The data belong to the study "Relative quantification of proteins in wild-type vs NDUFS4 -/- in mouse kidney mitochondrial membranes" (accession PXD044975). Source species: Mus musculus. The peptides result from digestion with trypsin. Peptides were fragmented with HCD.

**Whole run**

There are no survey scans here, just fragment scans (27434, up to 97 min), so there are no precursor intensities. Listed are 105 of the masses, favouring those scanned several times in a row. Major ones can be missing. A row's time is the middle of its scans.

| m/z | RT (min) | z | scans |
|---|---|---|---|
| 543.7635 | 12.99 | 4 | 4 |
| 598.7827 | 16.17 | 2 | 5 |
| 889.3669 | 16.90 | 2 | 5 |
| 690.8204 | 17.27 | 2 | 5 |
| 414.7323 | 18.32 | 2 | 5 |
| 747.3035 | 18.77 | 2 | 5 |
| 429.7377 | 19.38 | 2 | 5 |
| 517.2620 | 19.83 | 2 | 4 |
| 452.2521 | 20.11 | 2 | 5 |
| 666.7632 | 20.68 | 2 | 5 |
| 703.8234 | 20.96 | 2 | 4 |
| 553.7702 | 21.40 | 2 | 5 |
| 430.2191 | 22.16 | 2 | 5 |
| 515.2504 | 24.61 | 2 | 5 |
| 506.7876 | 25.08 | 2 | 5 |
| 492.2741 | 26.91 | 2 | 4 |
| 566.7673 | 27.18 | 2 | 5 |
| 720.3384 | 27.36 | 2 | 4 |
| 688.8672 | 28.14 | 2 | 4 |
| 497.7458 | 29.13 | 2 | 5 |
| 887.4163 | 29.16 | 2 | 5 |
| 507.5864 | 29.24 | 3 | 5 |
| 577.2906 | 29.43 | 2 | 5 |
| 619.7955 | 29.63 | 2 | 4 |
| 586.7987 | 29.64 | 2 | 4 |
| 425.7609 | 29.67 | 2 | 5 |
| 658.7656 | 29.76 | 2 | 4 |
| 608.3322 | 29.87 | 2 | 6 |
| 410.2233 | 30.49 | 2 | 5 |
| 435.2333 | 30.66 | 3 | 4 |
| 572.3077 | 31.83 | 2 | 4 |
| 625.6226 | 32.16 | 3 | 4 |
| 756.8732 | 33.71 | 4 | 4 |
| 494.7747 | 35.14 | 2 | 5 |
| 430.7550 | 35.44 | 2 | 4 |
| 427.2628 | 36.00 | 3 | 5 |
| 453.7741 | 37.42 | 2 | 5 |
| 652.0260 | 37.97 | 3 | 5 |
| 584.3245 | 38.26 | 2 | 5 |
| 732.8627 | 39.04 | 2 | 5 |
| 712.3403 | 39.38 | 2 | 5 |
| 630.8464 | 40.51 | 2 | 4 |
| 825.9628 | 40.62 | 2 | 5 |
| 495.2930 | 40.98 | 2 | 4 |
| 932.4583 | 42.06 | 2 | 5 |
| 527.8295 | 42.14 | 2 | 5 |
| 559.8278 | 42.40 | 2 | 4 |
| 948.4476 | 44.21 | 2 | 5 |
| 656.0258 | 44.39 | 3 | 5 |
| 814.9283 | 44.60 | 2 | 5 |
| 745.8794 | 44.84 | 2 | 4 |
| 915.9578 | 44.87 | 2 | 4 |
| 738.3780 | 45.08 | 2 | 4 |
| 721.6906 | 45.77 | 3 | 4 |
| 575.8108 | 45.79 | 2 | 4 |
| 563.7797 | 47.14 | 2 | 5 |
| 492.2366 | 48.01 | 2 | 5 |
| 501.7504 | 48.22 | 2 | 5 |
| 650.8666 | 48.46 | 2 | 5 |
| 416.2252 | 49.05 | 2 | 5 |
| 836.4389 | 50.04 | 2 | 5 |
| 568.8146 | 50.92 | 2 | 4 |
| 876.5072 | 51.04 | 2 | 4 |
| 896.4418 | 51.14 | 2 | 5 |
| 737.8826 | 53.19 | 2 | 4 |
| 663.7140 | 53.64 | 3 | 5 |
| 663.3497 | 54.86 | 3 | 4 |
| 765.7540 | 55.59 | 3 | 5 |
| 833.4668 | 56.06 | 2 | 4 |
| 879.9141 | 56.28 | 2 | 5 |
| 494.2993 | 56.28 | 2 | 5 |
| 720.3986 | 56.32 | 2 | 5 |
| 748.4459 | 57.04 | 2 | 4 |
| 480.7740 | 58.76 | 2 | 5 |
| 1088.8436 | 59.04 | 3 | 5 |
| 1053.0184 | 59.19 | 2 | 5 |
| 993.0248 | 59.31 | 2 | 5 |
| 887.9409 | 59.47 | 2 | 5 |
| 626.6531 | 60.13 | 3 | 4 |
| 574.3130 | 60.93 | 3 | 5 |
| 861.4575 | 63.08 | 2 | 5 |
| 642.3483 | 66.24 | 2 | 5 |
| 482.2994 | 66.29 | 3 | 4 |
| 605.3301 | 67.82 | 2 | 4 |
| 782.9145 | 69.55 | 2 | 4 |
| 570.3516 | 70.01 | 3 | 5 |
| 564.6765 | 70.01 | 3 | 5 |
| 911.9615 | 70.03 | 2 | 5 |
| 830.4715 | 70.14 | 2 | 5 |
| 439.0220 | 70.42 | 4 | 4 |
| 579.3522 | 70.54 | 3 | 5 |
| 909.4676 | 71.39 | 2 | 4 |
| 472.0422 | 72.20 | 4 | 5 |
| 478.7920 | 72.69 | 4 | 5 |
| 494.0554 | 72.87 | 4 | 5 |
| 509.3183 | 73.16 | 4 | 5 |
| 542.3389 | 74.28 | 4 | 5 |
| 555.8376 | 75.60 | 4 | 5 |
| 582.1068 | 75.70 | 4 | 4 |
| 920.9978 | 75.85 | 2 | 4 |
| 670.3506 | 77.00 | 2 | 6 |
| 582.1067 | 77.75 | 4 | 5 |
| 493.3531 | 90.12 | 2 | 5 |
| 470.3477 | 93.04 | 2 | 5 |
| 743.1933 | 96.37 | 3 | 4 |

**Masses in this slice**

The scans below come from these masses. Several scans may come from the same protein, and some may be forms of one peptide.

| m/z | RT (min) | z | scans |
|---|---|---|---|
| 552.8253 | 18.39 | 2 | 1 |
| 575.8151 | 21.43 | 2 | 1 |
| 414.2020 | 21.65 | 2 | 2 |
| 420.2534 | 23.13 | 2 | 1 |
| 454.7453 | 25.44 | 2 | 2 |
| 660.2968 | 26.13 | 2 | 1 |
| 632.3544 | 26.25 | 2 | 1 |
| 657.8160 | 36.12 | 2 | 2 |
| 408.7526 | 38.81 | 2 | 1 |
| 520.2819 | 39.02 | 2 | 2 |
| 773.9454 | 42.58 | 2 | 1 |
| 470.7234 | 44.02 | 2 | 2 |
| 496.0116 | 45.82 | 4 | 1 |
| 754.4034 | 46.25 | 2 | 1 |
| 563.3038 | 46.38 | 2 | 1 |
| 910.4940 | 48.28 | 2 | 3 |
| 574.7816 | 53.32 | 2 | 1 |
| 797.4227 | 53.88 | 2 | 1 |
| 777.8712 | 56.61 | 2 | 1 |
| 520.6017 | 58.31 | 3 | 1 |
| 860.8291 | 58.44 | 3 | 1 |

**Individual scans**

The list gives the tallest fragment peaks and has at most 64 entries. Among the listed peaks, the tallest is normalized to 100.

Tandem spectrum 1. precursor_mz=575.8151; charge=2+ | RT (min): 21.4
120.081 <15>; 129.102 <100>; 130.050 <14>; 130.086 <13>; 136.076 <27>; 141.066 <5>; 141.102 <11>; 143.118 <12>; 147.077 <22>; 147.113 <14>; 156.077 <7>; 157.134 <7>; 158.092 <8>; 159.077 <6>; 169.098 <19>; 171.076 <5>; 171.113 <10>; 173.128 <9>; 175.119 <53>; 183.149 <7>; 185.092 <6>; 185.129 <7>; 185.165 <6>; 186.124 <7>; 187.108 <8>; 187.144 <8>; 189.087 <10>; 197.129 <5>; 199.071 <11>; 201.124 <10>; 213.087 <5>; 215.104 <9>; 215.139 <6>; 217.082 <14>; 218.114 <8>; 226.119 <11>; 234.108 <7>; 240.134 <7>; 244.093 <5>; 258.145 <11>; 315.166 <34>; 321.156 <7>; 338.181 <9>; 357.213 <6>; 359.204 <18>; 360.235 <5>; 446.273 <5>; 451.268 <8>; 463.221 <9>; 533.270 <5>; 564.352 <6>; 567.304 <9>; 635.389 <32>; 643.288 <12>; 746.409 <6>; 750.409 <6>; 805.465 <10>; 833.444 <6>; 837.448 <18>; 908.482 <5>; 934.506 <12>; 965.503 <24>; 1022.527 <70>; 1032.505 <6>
Peak assignments: 175.119: y1+, 338.181: y2+, 451.268: y3+, 564.352: y4+, 635.389: y5+, 750.409: y6+, 837.448: y7+, 908.482: y8+, 965.503: y9+, 1022.527: y10+, 186.124: b2+, 158.092: y1-NH3+, 321.156: y2-NH3+, 169.098: b2-NH3+, 226.119: b3-NH3+, 567.304: parent-NH3++, 136.076: imm Y
Peptide: KGGASDALLYR
Confidence: near certain

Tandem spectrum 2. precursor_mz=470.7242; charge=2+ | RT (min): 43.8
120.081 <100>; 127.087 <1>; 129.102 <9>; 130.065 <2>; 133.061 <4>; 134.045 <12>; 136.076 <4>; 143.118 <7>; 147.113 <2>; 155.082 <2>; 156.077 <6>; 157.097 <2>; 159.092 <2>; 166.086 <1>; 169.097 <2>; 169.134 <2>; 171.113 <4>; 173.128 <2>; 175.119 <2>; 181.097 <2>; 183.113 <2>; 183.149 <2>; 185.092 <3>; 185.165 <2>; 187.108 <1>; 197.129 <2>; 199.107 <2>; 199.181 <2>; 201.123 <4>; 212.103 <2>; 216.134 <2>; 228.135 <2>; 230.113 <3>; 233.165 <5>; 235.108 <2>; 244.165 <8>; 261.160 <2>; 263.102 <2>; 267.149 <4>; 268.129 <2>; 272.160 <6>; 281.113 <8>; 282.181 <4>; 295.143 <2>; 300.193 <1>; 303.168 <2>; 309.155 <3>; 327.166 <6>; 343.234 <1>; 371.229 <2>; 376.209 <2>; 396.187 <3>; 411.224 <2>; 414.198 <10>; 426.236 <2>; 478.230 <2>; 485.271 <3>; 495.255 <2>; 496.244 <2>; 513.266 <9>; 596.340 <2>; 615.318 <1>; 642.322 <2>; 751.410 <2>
Peak assignments: nothing assigned
Peptide: not identified

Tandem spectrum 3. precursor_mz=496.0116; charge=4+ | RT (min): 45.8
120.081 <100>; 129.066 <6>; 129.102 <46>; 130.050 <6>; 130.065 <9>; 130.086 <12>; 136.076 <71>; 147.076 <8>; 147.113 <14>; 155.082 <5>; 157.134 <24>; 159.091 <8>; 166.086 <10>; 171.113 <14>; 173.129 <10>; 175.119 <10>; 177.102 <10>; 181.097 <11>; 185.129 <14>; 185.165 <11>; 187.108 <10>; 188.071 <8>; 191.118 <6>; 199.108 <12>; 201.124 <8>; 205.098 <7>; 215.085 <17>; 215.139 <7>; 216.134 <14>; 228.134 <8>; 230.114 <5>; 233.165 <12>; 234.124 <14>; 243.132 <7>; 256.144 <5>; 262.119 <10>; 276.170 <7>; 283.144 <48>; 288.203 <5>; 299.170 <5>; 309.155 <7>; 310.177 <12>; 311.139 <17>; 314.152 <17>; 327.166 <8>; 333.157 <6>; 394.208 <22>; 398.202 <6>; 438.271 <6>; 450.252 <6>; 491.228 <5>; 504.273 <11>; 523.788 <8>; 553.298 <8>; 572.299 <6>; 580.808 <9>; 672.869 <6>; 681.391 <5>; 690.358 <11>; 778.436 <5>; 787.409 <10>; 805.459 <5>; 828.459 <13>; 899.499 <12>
Peak assignments: 147.113: y1+, 310.177: y2+, 438.271: y3+, 553.298: y4+, 681.391: y5+, 828.459: y6+, 899.499: y7+, 450.252: y7++, 523.788: y8++, 580.808: y9++, 672.869: y11++, 311.139: b2+, 129.102: y1-H2O+, 130.086: y1-NH3+, 147.076: y2-NH3++, 572.299: y9-NH3++, 491.228: b4-H2O+, 283.144: a2+, 157.134: internal-AL-CO, 171.113: internal-PT-CO, 181.097: internal-PT-H2O, 185.129: internal-AL, 199.108: internal-PT, 228.134: internal-LN, 230.114: internal-TQ, 234.124: internal-NF-CO, 262.119: internal-NF, 276.170: internal-FK, 299.170: internal-ALN, 309.155: internal-PTQ-H2O, 327.166: internal-PTQ, 333.157: internal-NFA, 398.202: internal-PTQA, 120.081: imm F, 136.076: imm Y
Peptide: YFPTQALNFAFKDKYK
Confidence: near certain

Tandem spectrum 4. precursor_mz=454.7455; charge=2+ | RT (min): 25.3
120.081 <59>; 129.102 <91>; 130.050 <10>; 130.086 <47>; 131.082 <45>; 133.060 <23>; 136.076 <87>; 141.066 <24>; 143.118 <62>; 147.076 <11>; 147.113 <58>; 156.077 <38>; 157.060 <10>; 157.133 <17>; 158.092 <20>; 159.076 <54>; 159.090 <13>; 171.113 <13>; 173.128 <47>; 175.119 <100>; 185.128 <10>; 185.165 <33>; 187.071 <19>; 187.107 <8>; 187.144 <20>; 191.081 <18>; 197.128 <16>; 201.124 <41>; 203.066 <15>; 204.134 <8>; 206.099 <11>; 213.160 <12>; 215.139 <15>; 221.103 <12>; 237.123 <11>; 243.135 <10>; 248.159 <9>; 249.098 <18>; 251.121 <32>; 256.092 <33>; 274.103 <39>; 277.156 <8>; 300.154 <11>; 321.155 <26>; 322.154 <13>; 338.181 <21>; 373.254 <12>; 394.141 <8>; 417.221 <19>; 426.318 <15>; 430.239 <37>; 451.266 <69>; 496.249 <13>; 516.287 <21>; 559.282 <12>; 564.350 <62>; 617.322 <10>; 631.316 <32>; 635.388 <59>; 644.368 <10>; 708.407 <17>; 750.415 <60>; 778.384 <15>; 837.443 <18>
Relative to scan 1, the neutral mass is about 242.14 Da lighter. Shared peaks include scan 1's y1+, y2+, y3+, y4+, y5+, y6+ and y7+.
Peak assignments: 175.119: y1+, 338.181: y2+, 451.266: y3+, 564.350: y4+, 635.388: y5+, 750.415: y6+, 837.443: y7+, 159.076: b2+, 274.103: b3+, 158.092: y1-NH3+, 321.155: y2-NH3+, 141.066: b2-H2O+, 256.092: b3-H2O+, 131.082: a2+, 157.133: internal-AL-CO, 185.128: internal-AL, 187.071: internal-DA, 203.066: internal-SD, 277.156: internal-LY, 300.154: internal-DAL, 136.076: imm Y
Peptide: ASDALLYR
Confidence: near certain

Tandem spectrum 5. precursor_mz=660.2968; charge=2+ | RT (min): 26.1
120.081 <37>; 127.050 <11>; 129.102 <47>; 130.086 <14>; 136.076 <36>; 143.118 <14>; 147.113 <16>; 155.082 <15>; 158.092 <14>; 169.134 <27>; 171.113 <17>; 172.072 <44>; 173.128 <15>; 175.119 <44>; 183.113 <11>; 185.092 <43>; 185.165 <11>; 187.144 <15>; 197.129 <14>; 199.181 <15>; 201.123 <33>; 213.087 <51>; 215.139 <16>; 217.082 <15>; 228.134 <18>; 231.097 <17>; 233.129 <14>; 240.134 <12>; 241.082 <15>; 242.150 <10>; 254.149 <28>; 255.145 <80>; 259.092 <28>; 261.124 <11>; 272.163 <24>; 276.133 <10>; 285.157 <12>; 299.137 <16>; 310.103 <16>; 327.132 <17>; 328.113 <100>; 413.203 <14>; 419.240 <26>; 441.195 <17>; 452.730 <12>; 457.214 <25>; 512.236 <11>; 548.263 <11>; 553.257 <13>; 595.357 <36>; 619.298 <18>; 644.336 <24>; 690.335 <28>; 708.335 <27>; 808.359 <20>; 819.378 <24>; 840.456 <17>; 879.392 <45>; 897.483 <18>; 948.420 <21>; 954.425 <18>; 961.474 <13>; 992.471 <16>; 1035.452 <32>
Peak assignments: 175.119: y1+, 548.263: y4+, 619.298: y5+, 690.335: y6+, 819.378: y7+, 948.420: y8+, 1035.452: y9+, 172.072: b2+, 285.157: b3+, 158.092: y1-NH3+
Peptide: GNLSEEAANQMR
Confidence: very likely

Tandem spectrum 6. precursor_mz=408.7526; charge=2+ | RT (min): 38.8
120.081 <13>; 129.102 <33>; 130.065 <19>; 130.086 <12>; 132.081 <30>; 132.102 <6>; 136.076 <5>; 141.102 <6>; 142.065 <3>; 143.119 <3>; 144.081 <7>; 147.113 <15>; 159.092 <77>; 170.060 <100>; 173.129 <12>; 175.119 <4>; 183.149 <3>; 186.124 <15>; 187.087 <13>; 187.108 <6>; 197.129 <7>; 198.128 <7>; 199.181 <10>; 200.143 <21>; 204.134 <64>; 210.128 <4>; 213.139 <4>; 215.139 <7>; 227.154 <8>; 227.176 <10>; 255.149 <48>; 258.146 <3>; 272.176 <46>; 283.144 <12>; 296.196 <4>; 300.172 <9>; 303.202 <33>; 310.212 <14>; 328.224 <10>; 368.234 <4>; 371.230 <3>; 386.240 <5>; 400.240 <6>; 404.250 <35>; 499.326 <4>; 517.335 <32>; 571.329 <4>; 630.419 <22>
Peak assignments: 147.113: y1+, 204.134: y2+, 303.202: y3+, 404.250: y4+, 517.335: y5+, 630.419: y6+, 300.172: b2+, 129.102: y1-H2O+, 130.086: y1-NH3+, 186.124: y2-H2O+, 187.108: y2-NH3+, 386.240: y4-H2O+, 499.326: y5-H2O+, 272.176: a2+, 400.240: parent-NH3++, 197.129: internal-IT-H2O, 199.181: internal-LI-CO, 215.139: internal-IT, 227.176: internal-LI, 258.146: internal-TVG, 310.212: internal-LIT-H2O, 328.224: internal-LIT, 371.230: internal-ITVG, 159.092: imm W
Peptide: WLITVGK
Confidence: near certain

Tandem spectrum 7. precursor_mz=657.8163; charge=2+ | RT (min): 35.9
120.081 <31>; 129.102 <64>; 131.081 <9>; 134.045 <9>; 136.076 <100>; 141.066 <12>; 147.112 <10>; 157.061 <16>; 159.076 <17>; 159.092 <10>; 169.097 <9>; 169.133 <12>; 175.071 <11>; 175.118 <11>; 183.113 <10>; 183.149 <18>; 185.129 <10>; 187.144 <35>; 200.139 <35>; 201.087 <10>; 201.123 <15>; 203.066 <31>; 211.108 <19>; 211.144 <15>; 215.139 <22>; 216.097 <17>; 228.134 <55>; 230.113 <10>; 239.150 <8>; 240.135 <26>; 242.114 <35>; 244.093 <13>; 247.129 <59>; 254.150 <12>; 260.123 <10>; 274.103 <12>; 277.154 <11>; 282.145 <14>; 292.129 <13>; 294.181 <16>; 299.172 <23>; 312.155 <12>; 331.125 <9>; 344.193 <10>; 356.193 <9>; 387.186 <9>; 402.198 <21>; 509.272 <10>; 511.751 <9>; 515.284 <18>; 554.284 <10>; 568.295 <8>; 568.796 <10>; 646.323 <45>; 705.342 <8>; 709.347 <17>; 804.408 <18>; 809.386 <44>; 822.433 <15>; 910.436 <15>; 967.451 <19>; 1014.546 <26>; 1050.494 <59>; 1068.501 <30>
Peak assignments: 134.045: y1+, 247.129: y2+, 402.198: b4+, 515.284: b5+, 646.323: b6+, 809.386: b7+, 910.436: b8+, 967.451: b9+, 1068.501: b10+, 387.186: y4-H2O+, 169.097: b2-NH3+, 1050.494: b10-H2O+, 242.114: internal-TGT-H2O, 260.123: internal-TGT, 274.103: internal-GTD, 136.076: imm Y
Peptide: KGTDIMYTGTLD
Confidence: near certain

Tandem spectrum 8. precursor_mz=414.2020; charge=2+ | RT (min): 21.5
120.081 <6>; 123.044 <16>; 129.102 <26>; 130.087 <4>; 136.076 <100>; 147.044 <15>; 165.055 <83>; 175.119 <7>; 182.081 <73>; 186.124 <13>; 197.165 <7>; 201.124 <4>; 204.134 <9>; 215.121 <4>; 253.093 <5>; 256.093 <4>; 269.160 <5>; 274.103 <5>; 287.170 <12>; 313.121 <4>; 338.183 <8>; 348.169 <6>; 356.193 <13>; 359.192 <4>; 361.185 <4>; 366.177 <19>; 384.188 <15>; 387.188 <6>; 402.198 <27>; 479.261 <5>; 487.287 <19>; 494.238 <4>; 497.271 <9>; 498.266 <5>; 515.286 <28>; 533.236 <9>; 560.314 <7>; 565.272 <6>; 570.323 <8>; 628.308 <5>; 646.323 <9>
Against scan 7, the neutral mass is about 487.23 Da lighter. Shared peaks include scan 7's b4+, b5+ and b6+.
Peak assignments: 182.081: y1+, 313.121: y2+, 186.124: b2+, 287.170: b3+, 402.198: b4+, 515.286: b5+, 646.323: b6+, 269.160: b3-H2O+, 384.188: b4-H2O+, 497.271: b5-H2O+, 628.308: b6-H2O+, 487.287: a5+, 256.093: internal-GTD-H2O, 274.103: internal-GTD, 387.188: internal-GTDI, 136.076: imm Y
Peptide: KGTDIMY
Confidence: near certain

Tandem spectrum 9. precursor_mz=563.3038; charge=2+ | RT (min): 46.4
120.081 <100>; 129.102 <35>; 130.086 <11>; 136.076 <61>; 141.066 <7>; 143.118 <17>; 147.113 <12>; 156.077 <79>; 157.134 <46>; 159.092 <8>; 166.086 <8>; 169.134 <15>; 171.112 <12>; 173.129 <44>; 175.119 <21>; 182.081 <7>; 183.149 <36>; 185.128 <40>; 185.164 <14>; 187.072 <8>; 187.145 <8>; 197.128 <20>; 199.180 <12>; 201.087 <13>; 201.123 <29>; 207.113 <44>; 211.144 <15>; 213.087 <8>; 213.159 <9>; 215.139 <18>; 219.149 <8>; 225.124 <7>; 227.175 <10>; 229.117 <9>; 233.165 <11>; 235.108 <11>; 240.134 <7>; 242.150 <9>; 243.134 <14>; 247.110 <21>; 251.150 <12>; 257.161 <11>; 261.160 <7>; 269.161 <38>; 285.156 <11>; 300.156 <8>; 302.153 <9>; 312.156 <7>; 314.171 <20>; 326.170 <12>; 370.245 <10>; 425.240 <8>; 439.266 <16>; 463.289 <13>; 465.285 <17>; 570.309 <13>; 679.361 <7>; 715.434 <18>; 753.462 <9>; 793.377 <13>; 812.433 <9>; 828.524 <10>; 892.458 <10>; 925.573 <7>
Peak assignments: 156.077: y1+, 269.161: y2+, 439.266: y4+, 570.309: y5+, 812.433: y7+, 185.128: b2+, 314.171: b3+, 251.150: y2-H2O+, 157.134: a2+, 302.153: internal-MGL
Peptide: IAELEMGLLH
Confidence: near certain

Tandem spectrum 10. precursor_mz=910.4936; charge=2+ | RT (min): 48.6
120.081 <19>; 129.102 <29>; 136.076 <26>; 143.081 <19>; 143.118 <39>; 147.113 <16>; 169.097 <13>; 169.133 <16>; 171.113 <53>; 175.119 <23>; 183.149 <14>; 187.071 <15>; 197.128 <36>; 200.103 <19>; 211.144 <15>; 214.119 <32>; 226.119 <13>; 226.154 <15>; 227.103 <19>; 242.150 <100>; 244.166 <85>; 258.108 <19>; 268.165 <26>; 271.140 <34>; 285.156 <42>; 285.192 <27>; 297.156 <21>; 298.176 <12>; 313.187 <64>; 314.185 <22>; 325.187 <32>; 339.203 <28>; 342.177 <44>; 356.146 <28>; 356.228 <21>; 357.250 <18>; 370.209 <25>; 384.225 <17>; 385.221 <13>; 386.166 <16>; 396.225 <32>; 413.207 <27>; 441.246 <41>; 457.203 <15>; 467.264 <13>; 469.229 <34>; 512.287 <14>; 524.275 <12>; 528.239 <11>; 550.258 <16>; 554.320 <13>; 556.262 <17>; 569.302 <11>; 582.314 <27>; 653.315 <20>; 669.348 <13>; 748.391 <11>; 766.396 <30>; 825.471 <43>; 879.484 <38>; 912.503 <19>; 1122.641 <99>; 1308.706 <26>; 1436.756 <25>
Peak assignments: 147.113: y1+, 244.166: y2+, 357.250: y3+, 825.471: y7+, 912.503: y8+, 1122.641: y10+, 1308.706: y12+, 1436.756: y14+, 171.113: b2+, 242.150: b3+, 313.187: b4+, 384.225: b5+, 441.246: b6+, 512.287: b7+, 569.302: b8+, 129.102: y1-H2O+, 226.154: y2-H2O+, 143.118: a2+, 285.192: a4+, 356.228: a5+, 200.103: internal-AAG, 214.119: internal-AAA, 258.108: internal-AGE, 271.140: internal-AAAG, 298.176: internal-PLS, 356.146: internal-PEE, 469.229: internal-PEEL, 524.275: internal-PLSPE, 582.314: internal-PEELL, 653.315: internal-PLSPEE
Peptide: AVAAAGAGEPLSPEELLPK
Confidence: near certain

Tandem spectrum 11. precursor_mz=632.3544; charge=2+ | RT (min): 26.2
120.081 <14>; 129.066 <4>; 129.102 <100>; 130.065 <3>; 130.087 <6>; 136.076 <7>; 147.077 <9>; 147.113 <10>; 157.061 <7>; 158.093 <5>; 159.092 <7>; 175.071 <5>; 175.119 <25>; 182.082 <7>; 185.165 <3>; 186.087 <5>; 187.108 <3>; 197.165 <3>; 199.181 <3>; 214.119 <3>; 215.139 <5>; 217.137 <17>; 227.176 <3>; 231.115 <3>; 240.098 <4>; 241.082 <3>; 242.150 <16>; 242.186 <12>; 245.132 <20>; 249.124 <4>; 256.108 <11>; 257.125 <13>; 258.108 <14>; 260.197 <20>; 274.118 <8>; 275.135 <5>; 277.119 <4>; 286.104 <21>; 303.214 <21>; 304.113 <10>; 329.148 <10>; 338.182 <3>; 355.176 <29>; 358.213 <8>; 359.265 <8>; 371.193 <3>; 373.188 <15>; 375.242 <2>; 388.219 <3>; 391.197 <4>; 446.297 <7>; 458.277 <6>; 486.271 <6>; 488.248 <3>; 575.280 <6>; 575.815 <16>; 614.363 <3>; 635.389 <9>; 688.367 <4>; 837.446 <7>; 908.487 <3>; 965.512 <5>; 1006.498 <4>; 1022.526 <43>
Relative to scan 1, this peptide measures about 113.08 Da heavier. Recurring here: scan 1's y1+, y2+, y5+, y7+, y8+, y9+ and y10+.
Peak assignments: 175.119: y1+, 338.182: y2+, 635.389: y5+, 837.446: y7+, 908.487: y8+, 965.512: y9+, 1022.526: y10+, 575.815: y11++, 242.186: b2+, 158.093: y1-NH3+, 186.087: internal-GGA, 136.076: imm Y
Peptide: LKGGASDALLYR
Confidence: near certain

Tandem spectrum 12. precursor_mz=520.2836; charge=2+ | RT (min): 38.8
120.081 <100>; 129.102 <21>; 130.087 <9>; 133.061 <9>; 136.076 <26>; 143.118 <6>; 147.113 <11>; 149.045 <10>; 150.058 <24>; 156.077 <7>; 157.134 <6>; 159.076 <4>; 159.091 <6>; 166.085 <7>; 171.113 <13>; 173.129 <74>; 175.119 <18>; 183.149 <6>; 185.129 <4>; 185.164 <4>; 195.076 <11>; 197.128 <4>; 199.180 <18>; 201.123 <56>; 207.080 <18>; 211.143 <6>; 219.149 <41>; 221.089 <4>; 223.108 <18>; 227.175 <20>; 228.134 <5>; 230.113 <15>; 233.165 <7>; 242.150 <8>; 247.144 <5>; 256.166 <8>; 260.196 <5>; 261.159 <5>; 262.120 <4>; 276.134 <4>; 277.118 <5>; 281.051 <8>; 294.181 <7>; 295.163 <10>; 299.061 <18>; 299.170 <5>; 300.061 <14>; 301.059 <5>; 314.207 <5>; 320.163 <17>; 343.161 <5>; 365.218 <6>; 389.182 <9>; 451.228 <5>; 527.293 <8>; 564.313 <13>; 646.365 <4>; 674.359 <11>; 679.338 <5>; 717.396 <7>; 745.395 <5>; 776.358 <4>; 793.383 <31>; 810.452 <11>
Peak assignments: 147.113: y1+, 294.181: y2+, 365.218: y3+, 810.452: y7+, 230.113: b2+, 129.102: y1-H2O+, 130.087: y1-NH3+, 120.081: imm F
Peptide: TQALNFAFK
Confidence: toss-up

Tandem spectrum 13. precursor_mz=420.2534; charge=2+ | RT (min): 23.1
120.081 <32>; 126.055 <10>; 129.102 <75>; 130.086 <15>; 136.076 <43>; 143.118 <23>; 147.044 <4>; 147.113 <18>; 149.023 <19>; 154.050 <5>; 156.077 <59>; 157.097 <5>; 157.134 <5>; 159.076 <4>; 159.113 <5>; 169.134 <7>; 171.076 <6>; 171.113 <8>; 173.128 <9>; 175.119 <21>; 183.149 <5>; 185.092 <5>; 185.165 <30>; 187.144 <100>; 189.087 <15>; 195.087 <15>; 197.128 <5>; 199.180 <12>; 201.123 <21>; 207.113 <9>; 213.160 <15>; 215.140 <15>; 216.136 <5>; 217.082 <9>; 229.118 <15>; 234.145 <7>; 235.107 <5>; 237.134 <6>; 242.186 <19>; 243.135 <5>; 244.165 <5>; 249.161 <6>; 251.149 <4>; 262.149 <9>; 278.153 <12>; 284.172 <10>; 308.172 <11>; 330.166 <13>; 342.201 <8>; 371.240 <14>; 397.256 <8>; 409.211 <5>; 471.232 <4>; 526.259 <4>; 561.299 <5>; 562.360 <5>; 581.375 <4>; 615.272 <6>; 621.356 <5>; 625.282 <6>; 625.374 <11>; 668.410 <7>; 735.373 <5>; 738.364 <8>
Peak assignments: 156.077: y1+, 284.172: y2+, 397.256: y3+, 215.140: b2+, 330.166: b3+, 197.128: b2-H2O+, 187.144: a2+, 342.201: internal-LDI
Peptide: TLDILKH
Confidence: very likely

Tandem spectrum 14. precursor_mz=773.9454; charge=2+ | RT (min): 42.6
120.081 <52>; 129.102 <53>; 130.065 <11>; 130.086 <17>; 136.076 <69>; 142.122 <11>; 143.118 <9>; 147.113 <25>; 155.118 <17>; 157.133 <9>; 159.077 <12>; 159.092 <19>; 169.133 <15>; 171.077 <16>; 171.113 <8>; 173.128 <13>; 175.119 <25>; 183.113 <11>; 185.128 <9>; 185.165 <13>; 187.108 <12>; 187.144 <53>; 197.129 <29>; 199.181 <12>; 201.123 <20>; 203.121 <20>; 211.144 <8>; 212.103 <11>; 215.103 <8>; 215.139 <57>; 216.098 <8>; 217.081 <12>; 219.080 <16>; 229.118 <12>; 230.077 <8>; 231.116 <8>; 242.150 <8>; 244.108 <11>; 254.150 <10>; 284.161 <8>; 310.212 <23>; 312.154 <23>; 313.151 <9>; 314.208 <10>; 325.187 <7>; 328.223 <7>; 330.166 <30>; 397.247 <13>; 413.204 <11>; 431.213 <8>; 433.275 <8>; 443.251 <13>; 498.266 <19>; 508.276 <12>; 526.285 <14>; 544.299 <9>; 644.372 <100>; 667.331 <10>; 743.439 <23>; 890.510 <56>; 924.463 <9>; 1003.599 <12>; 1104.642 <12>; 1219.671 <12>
Peak assignments: 147.113: y1+, 433.275: y4+, 644.372: y6+, 743.439: y7+, 890.510: y8+, 1003.599: y9+, 1104.642: y10+, 1219.671: y11+, 215.139: b2+, 328.223: b3+, 443.251: b4+, 544.299: b5+, 129.102: y1-H2O+, 130.086: y1-NH3+, 197.129: b2-H2O+, 310.212: b3-H2O+, 526.285: b5-H2O+, 187.144: a2+, 159.077: internal-TG, 201.123: internal-LD-CO, 212.103: internal-PN, 216.098: internal-NT, 217.081: internal-DT, 229.118: internal-LD, 312.154: internal-TLD-H2O, 313.151: internal-PNT, 330.166: internal-TLD, 431.213: internal-TLDT, 498.266: internal-PNTGK, 120.081: imm F
Peptide: LTLDTIFVPNTGKK
Confidence: near certain

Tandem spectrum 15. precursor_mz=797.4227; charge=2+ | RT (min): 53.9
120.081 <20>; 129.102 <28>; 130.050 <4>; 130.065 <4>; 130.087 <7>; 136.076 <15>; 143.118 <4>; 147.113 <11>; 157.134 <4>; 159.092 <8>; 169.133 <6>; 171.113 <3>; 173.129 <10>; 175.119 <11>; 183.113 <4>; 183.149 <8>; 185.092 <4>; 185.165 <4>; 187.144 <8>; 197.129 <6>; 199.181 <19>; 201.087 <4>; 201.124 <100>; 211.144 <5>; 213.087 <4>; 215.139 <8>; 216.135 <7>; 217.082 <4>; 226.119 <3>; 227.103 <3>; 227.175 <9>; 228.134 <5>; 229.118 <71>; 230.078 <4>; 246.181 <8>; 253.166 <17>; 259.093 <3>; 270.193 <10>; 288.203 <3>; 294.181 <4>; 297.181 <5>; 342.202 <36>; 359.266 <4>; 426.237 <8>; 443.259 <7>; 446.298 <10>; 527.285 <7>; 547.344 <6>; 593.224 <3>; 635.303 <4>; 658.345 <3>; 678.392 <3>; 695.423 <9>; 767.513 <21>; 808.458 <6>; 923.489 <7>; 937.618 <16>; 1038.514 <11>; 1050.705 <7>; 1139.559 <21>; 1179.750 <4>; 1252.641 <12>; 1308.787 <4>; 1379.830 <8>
Peak assignments: 147.113: y1+, 246.181: y2+, 359.266: y3+, 446.298: y4+, 547.344: y5+, 808.458: y7+, 923.489: y8+, 1038.514: y9+, 1139.559: y10+, 1252.641: y11+, 229.118: b2+, 342.202: b3+, 129.102: y1-H2O+, 130.087: y1-NH3+, 201.124: a2+, 187.144: internal-LT-CO, 197.129: internal-LT-H2O, 199.181: internal-II-CO, 215.139: internal-LT, 217.082: internal-TD, 227.175: internal-II, 230.078: internal-DN, 120.081: imm F
Peptide: DIILTDDNFTSIVK
Confidence: near certain

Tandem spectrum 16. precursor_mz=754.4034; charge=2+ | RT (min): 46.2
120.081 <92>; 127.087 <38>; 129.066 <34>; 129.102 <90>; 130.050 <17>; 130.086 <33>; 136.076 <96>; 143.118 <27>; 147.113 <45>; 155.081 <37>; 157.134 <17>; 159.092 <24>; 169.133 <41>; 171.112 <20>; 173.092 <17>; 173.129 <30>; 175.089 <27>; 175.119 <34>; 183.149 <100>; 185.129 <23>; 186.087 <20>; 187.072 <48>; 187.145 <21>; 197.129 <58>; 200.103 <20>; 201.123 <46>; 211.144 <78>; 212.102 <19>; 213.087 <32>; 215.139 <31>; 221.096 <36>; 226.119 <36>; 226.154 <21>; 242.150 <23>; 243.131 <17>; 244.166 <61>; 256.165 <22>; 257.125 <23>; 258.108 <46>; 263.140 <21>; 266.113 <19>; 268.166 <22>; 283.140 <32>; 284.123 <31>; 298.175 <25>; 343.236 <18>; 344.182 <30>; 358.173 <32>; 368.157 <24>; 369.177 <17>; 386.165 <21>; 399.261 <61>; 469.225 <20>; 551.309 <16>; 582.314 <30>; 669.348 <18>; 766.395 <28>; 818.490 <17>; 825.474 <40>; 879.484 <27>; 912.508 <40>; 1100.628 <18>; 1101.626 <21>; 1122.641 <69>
Compared with scan 10, this peptide measures about 312.18 Da lighter. Shared peaks include scan 10's y1+, y2+, y7+, y8+ and y10+. Shifted by that mass: that scan's b6+ to 129.066 (b2+ here), b7+ to 200.103 (b3+ here), b8+ to 257.125 (b4+ here).
Peak assignments: 147.113: y1+, 244.166: y2+, 825.474: y7+, 912.508: y8+, 1122.641: y10+, 129.066: b2+, 200.103: b3+, 257.125: b4+, 386.165: b5+, 129.102: y1-H2O+, 130.086: y1-NH3+, 226.154: y2-H2O+, 368.157: b5-H2O+, 358.173: a5+
Peptide: AGAGEPLSPEELLPK
Confidence: near certain

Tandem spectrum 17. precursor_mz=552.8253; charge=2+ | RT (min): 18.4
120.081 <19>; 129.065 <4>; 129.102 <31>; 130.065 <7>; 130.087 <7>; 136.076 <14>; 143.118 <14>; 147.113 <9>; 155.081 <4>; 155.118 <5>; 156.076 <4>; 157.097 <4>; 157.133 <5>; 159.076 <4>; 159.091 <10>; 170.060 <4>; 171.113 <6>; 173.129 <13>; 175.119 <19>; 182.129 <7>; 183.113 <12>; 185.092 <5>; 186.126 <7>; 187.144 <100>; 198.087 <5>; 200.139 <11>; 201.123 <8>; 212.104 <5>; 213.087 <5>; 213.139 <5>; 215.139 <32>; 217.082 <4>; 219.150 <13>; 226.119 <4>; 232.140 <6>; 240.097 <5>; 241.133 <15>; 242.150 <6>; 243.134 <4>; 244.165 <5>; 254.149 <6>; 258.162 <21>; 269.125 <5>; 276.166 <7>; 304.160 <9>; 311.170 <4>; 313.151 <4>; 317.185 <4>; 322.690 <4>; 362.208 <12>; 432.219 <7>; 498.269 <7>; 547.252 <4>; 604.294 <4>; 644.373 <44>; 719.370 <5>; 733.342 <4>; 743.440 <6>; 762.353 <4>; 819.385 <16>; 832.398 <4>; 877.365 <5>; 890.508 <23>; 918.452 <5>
Compared with scan 14, this peptide measures about 442.24 Da lighter. Shared peaks include scan 14's y1+, y6+, y7+ and y8+.
Peak assignments: 147.113: y1+, 644.373: y6+, 322.690: y6++, 743.440: y7+, 890.508: y8+, 215.139: b2+, 362.208: b3+, 129.102: y1-H2O+, 130.087: y1-NH3+, 187.144: a2+, 311.170: internal-VPN, 313.151: internal-PNT, 498.269: internal-PNTGK, 120.081: imm F
Peptide: TIFVPNTGKK
Confidence: toss-up

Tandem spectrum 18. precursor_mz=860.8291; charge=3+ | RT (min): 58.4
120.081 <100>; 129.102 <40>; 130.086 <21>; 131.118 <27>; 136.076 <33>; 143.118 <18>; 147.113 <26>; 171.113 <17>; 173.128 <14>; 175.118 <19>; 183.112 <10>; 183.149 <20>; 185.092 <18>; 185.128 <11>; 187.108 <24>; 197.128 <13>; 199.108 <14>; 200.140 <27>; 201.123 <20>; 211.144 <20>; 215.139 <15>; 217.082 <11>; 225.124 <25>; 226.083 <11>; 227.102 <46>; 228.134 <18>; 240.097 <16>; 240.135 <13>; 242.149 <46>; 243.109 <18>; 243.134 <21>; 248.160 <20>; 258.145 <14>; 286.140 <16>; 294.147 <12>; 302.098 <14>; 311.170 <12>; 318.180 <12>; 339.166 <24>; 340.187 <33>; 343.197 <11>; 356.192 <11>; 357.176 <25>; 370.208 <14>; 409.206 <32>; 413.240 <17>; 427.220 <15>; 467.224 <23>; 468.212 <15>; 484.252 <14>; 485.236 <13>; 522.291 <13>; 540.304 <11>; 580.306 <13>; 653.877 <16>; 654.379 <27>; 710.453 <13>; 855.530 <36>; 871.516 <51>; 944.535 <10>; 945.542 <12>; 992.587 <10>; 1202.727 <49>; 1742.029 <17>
Peak assignments: 147.113: y1+, 855.530: y8+, 992.587: y9+, 1202.727: y11+, 1742.029: y16+, 871.516: y16++, 242.149: b2+, 370.208: b3+, 484.252: b4+, 129.102: y1-H2O+, 130.086: y1-NH3+, 200.140: y2-H2O+, 201.123: y2-NH3+, 258.145: y5-NH3++, 225.124: b2-NH3+, 467.224: b4-NH3+, 580.306: b5-NH3+, 339.166: internal-NIE-H2O, 340.187: internal-EIP, 356.192: internal-QNI, 357.176: internal-NIE, 427.220: internal-PEIS, 485.236: internal-QNIE, 540.304: internal-PEISL
Peptide: LQQNIEIPEISLPIHPIITNVAK
Confidence: very likely

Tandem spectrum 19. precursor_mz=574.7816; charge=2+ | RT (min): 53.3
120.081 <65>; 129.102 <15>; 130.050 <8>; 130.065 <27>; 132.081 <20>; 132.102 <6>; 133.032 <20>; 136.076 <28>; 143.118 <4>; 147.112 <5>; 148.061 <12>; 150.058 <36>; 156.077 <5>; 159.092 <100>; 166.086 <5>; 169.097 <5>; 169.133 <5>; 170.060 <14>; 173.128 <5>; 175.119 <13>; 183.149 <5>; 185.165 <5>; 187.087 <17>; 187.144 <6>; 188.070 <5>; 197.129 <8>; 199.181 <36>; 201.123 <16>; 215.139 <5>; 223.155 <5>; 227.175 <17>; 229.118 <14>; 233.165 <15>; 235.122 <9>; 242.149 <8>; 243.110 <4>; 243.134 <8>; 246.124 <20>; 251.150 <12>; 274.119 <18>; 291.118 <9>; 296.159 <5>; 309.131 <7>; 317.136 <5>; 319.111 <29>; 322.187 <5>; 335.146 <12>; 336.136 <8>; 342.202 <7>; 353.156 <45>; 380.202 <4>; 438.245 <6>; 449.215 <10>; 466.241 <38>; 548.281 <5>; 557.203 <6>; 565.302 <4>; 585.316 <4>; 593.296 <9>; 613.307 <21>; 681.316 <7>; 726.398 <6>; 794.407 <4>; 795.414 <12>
Peak assignments: 150.058: y1+, 336.136: y2+, 353.156: b3+, 466.241: b4+, 613.307: b5+, 726.398: b6+, 335.146: b3-H2O+, 449.215: b4-NH3+, 795.414: b7-H2O+, 438.245: a4+, 585.316: a5+, 120.081: imm F, 159.092: imm W
Peptide: NTHIFISWM
Confidence: near certain

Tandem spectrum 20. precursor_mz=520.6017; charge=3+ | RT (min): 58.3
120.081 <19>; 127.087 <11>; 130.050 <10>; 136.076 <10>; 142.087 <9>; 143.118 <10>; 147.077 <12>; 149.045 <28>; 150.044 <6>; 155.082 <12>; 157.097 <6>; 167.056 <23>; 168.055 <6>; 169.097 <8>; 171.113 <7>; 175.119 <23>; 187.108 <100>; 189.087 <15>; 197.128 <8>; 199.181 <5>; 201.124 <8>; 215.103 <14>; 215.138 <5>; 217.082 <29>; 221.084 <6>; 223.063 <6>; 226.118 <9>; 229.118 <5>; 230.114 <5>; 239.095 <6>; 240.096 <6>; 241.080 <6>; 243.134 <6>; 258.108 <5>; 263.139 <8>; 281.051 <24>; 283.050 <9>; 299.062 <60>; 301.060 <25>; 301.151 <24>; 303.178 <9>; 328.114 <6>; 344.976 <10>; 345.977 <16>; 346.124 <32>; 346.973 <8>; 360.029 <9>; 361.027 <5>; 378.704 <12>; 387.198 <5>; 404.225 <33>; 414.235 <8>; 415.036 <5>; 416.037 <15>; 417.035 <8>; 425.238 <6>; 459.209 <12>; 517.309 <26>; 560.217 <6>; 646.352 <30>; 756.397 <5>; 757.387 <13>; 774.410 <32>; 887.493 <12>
Peak assignments: 175.119: y1+, 303.178: y2+, 404.225: y3+, 517.309: y4+, 646.352: y5+, 774.410: y6+, 887.493: y7+, 215.103: b2+, 560.217: b5+, 387.198: y3-NH3+, 756.397: y6-H2O+, 757.387: y6-NH3+, 378.704: y6-H2O++, 187.108: a2+, 328.114: internal-SEE-H2O, 346.124: internal-SEE, 459.209: internal-SEEL
Peptide: DVSEELIQEITQR
Confidence: near certain

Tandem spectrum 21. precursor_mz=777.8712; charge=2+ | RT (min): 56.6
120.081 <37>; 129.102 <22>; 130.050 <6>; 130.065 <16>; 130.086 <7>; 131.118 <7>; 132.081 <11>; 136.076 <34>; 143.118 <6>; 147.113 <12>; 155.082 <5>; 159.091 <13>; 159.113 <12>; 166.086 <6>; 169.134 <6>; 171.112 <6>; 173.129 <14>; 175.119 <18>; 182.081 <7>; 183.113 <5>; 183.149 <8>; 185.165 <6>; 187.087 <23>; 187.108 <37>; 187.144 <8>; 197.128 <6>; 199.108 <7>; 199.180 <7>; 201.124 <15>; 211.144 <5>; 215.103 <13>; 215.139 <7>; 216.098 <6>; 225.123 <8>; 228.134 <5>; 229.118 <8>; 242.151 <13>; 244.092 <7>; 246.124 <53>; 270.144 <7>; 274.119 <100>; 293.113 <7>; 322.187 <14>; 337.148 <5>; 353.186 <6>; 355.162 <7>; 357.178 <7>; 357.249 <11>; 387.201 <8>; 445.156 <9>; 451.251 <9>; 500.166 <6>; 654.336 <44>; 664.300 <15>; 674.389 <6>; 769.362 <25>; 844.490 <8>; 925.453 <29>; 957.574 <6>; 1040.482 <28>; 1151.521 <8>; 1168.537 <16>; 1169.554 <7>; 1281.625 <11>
Peak assignments: 175.119: y1+, 322.187: y2+, 654.336: y5+, 769.362: y6+, 925.453: y8+, 1040.482: y9+, 1168.537: y10+, 1281.625: y11+, 274.119: b2+, 387.201: b3+, 1151.521: y10-NH3+, 246.124: a2+, 187.108: internal-VD-CO, 215.103: internal-VD, 216.098: internal-QD-CO, 242.151: internal-LQ, 244.092: internal-QD, 357.178: internal-LQD, 120.081: imm F, 159.091: imm W
Peptide: SWLQDGVDGFQFR
Confidence: near certain

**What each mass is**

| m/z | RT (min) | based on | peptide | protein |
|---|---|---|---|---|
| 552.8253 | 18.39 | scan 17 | TIFVPNTGKK (uncertain) | Vdac3, if the peptide is right |
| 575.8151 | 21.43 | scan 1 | KGGASDALLYR | Cox7a2 |
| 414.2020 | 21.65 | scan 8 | KGTDIMY | Slc25a5 |
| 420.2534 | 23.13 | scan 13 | TLDILKH | Dync1h1 (or a close relative) |
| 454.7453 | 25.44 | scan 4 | ASDALLYR | Cox7a2 |
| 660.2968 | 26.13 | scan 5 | GNLSEEAANQMR | Cpox |
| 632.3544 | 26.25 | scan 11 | LKGGASDALLYR | Cox7a2 |
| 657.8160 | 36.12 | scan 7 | KGTDIMYTGTLD | Slc25a5 |
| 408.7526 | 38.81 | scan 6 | WLITVGK | Slc22a12 |
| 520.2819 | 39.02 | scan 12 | TQALNFAFK (only a guess) | Slc25a5 (or a close relative), if the peptide is right |
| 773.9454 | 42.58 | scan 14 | LTLDTIFVPNTGKK | Vdac3 |
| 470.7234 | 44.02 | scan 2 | unknown | - |
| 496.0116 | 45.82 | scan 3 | YFPTQALNFAFKDKYK | Slc25a5 (or a close relative) |
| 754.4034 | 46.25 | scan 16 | AGAGEPLSPEELLPK | Tomm22 |
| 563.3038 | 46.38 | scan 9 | IAELEMGLLH | Dync1h1 |
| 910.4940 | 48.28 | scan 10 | AVAAAGAGEPLSPEELLPK | Tomm22 |
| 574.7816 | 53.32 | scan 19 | NTHIFISWM | Slc25a5 |
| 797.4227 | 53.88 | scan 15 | DIILTDDNFTSIVK | Atp2b1 (or a close relative) |
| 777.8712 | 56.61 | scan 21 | SWLQDGVDGFQFR | Slc3a2 |
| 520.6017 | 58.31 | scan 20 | DVSEELIQEITQR | Rdx |
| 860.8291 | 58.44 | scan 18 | LQQNIEIPEISLPIHPIITNVAK | Dync1h1 |

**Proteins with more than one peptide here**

- Scans 1, 4 and 11: 3 peptides of Cytochrome c oxidase subunit 7A2, mitochondrial (Cox7a2, P48771). These scans cover residues 45-56 of its 83 residues.
- Scans 3, 7, 8 and 19: 4 peptides of ADP/ATP translocase 2 (Slc25a5, P51881). These scans cover residues 81-96, 207-215 and 245-256 of its 298 residues. 1 of the peptides could also come from a close relative. Scan 12 may belong here too.
- Scans 9, 13 and 18: 3 peptides of Cytoplasmic dynein 1 heavy chain 1 (Dync1h1, Q9JHU4). These scans cover residues 184-216 and 298-304 of its 4644 residues. 1 of the peptides could also come from a close relative.
- Scans 10 and 16: 2 peptides of Mitochondrial import receptor subunit TOM22 homolog (Tomm22, Q9CPQ3). These scans cover residues 4-22 of its 142 residues.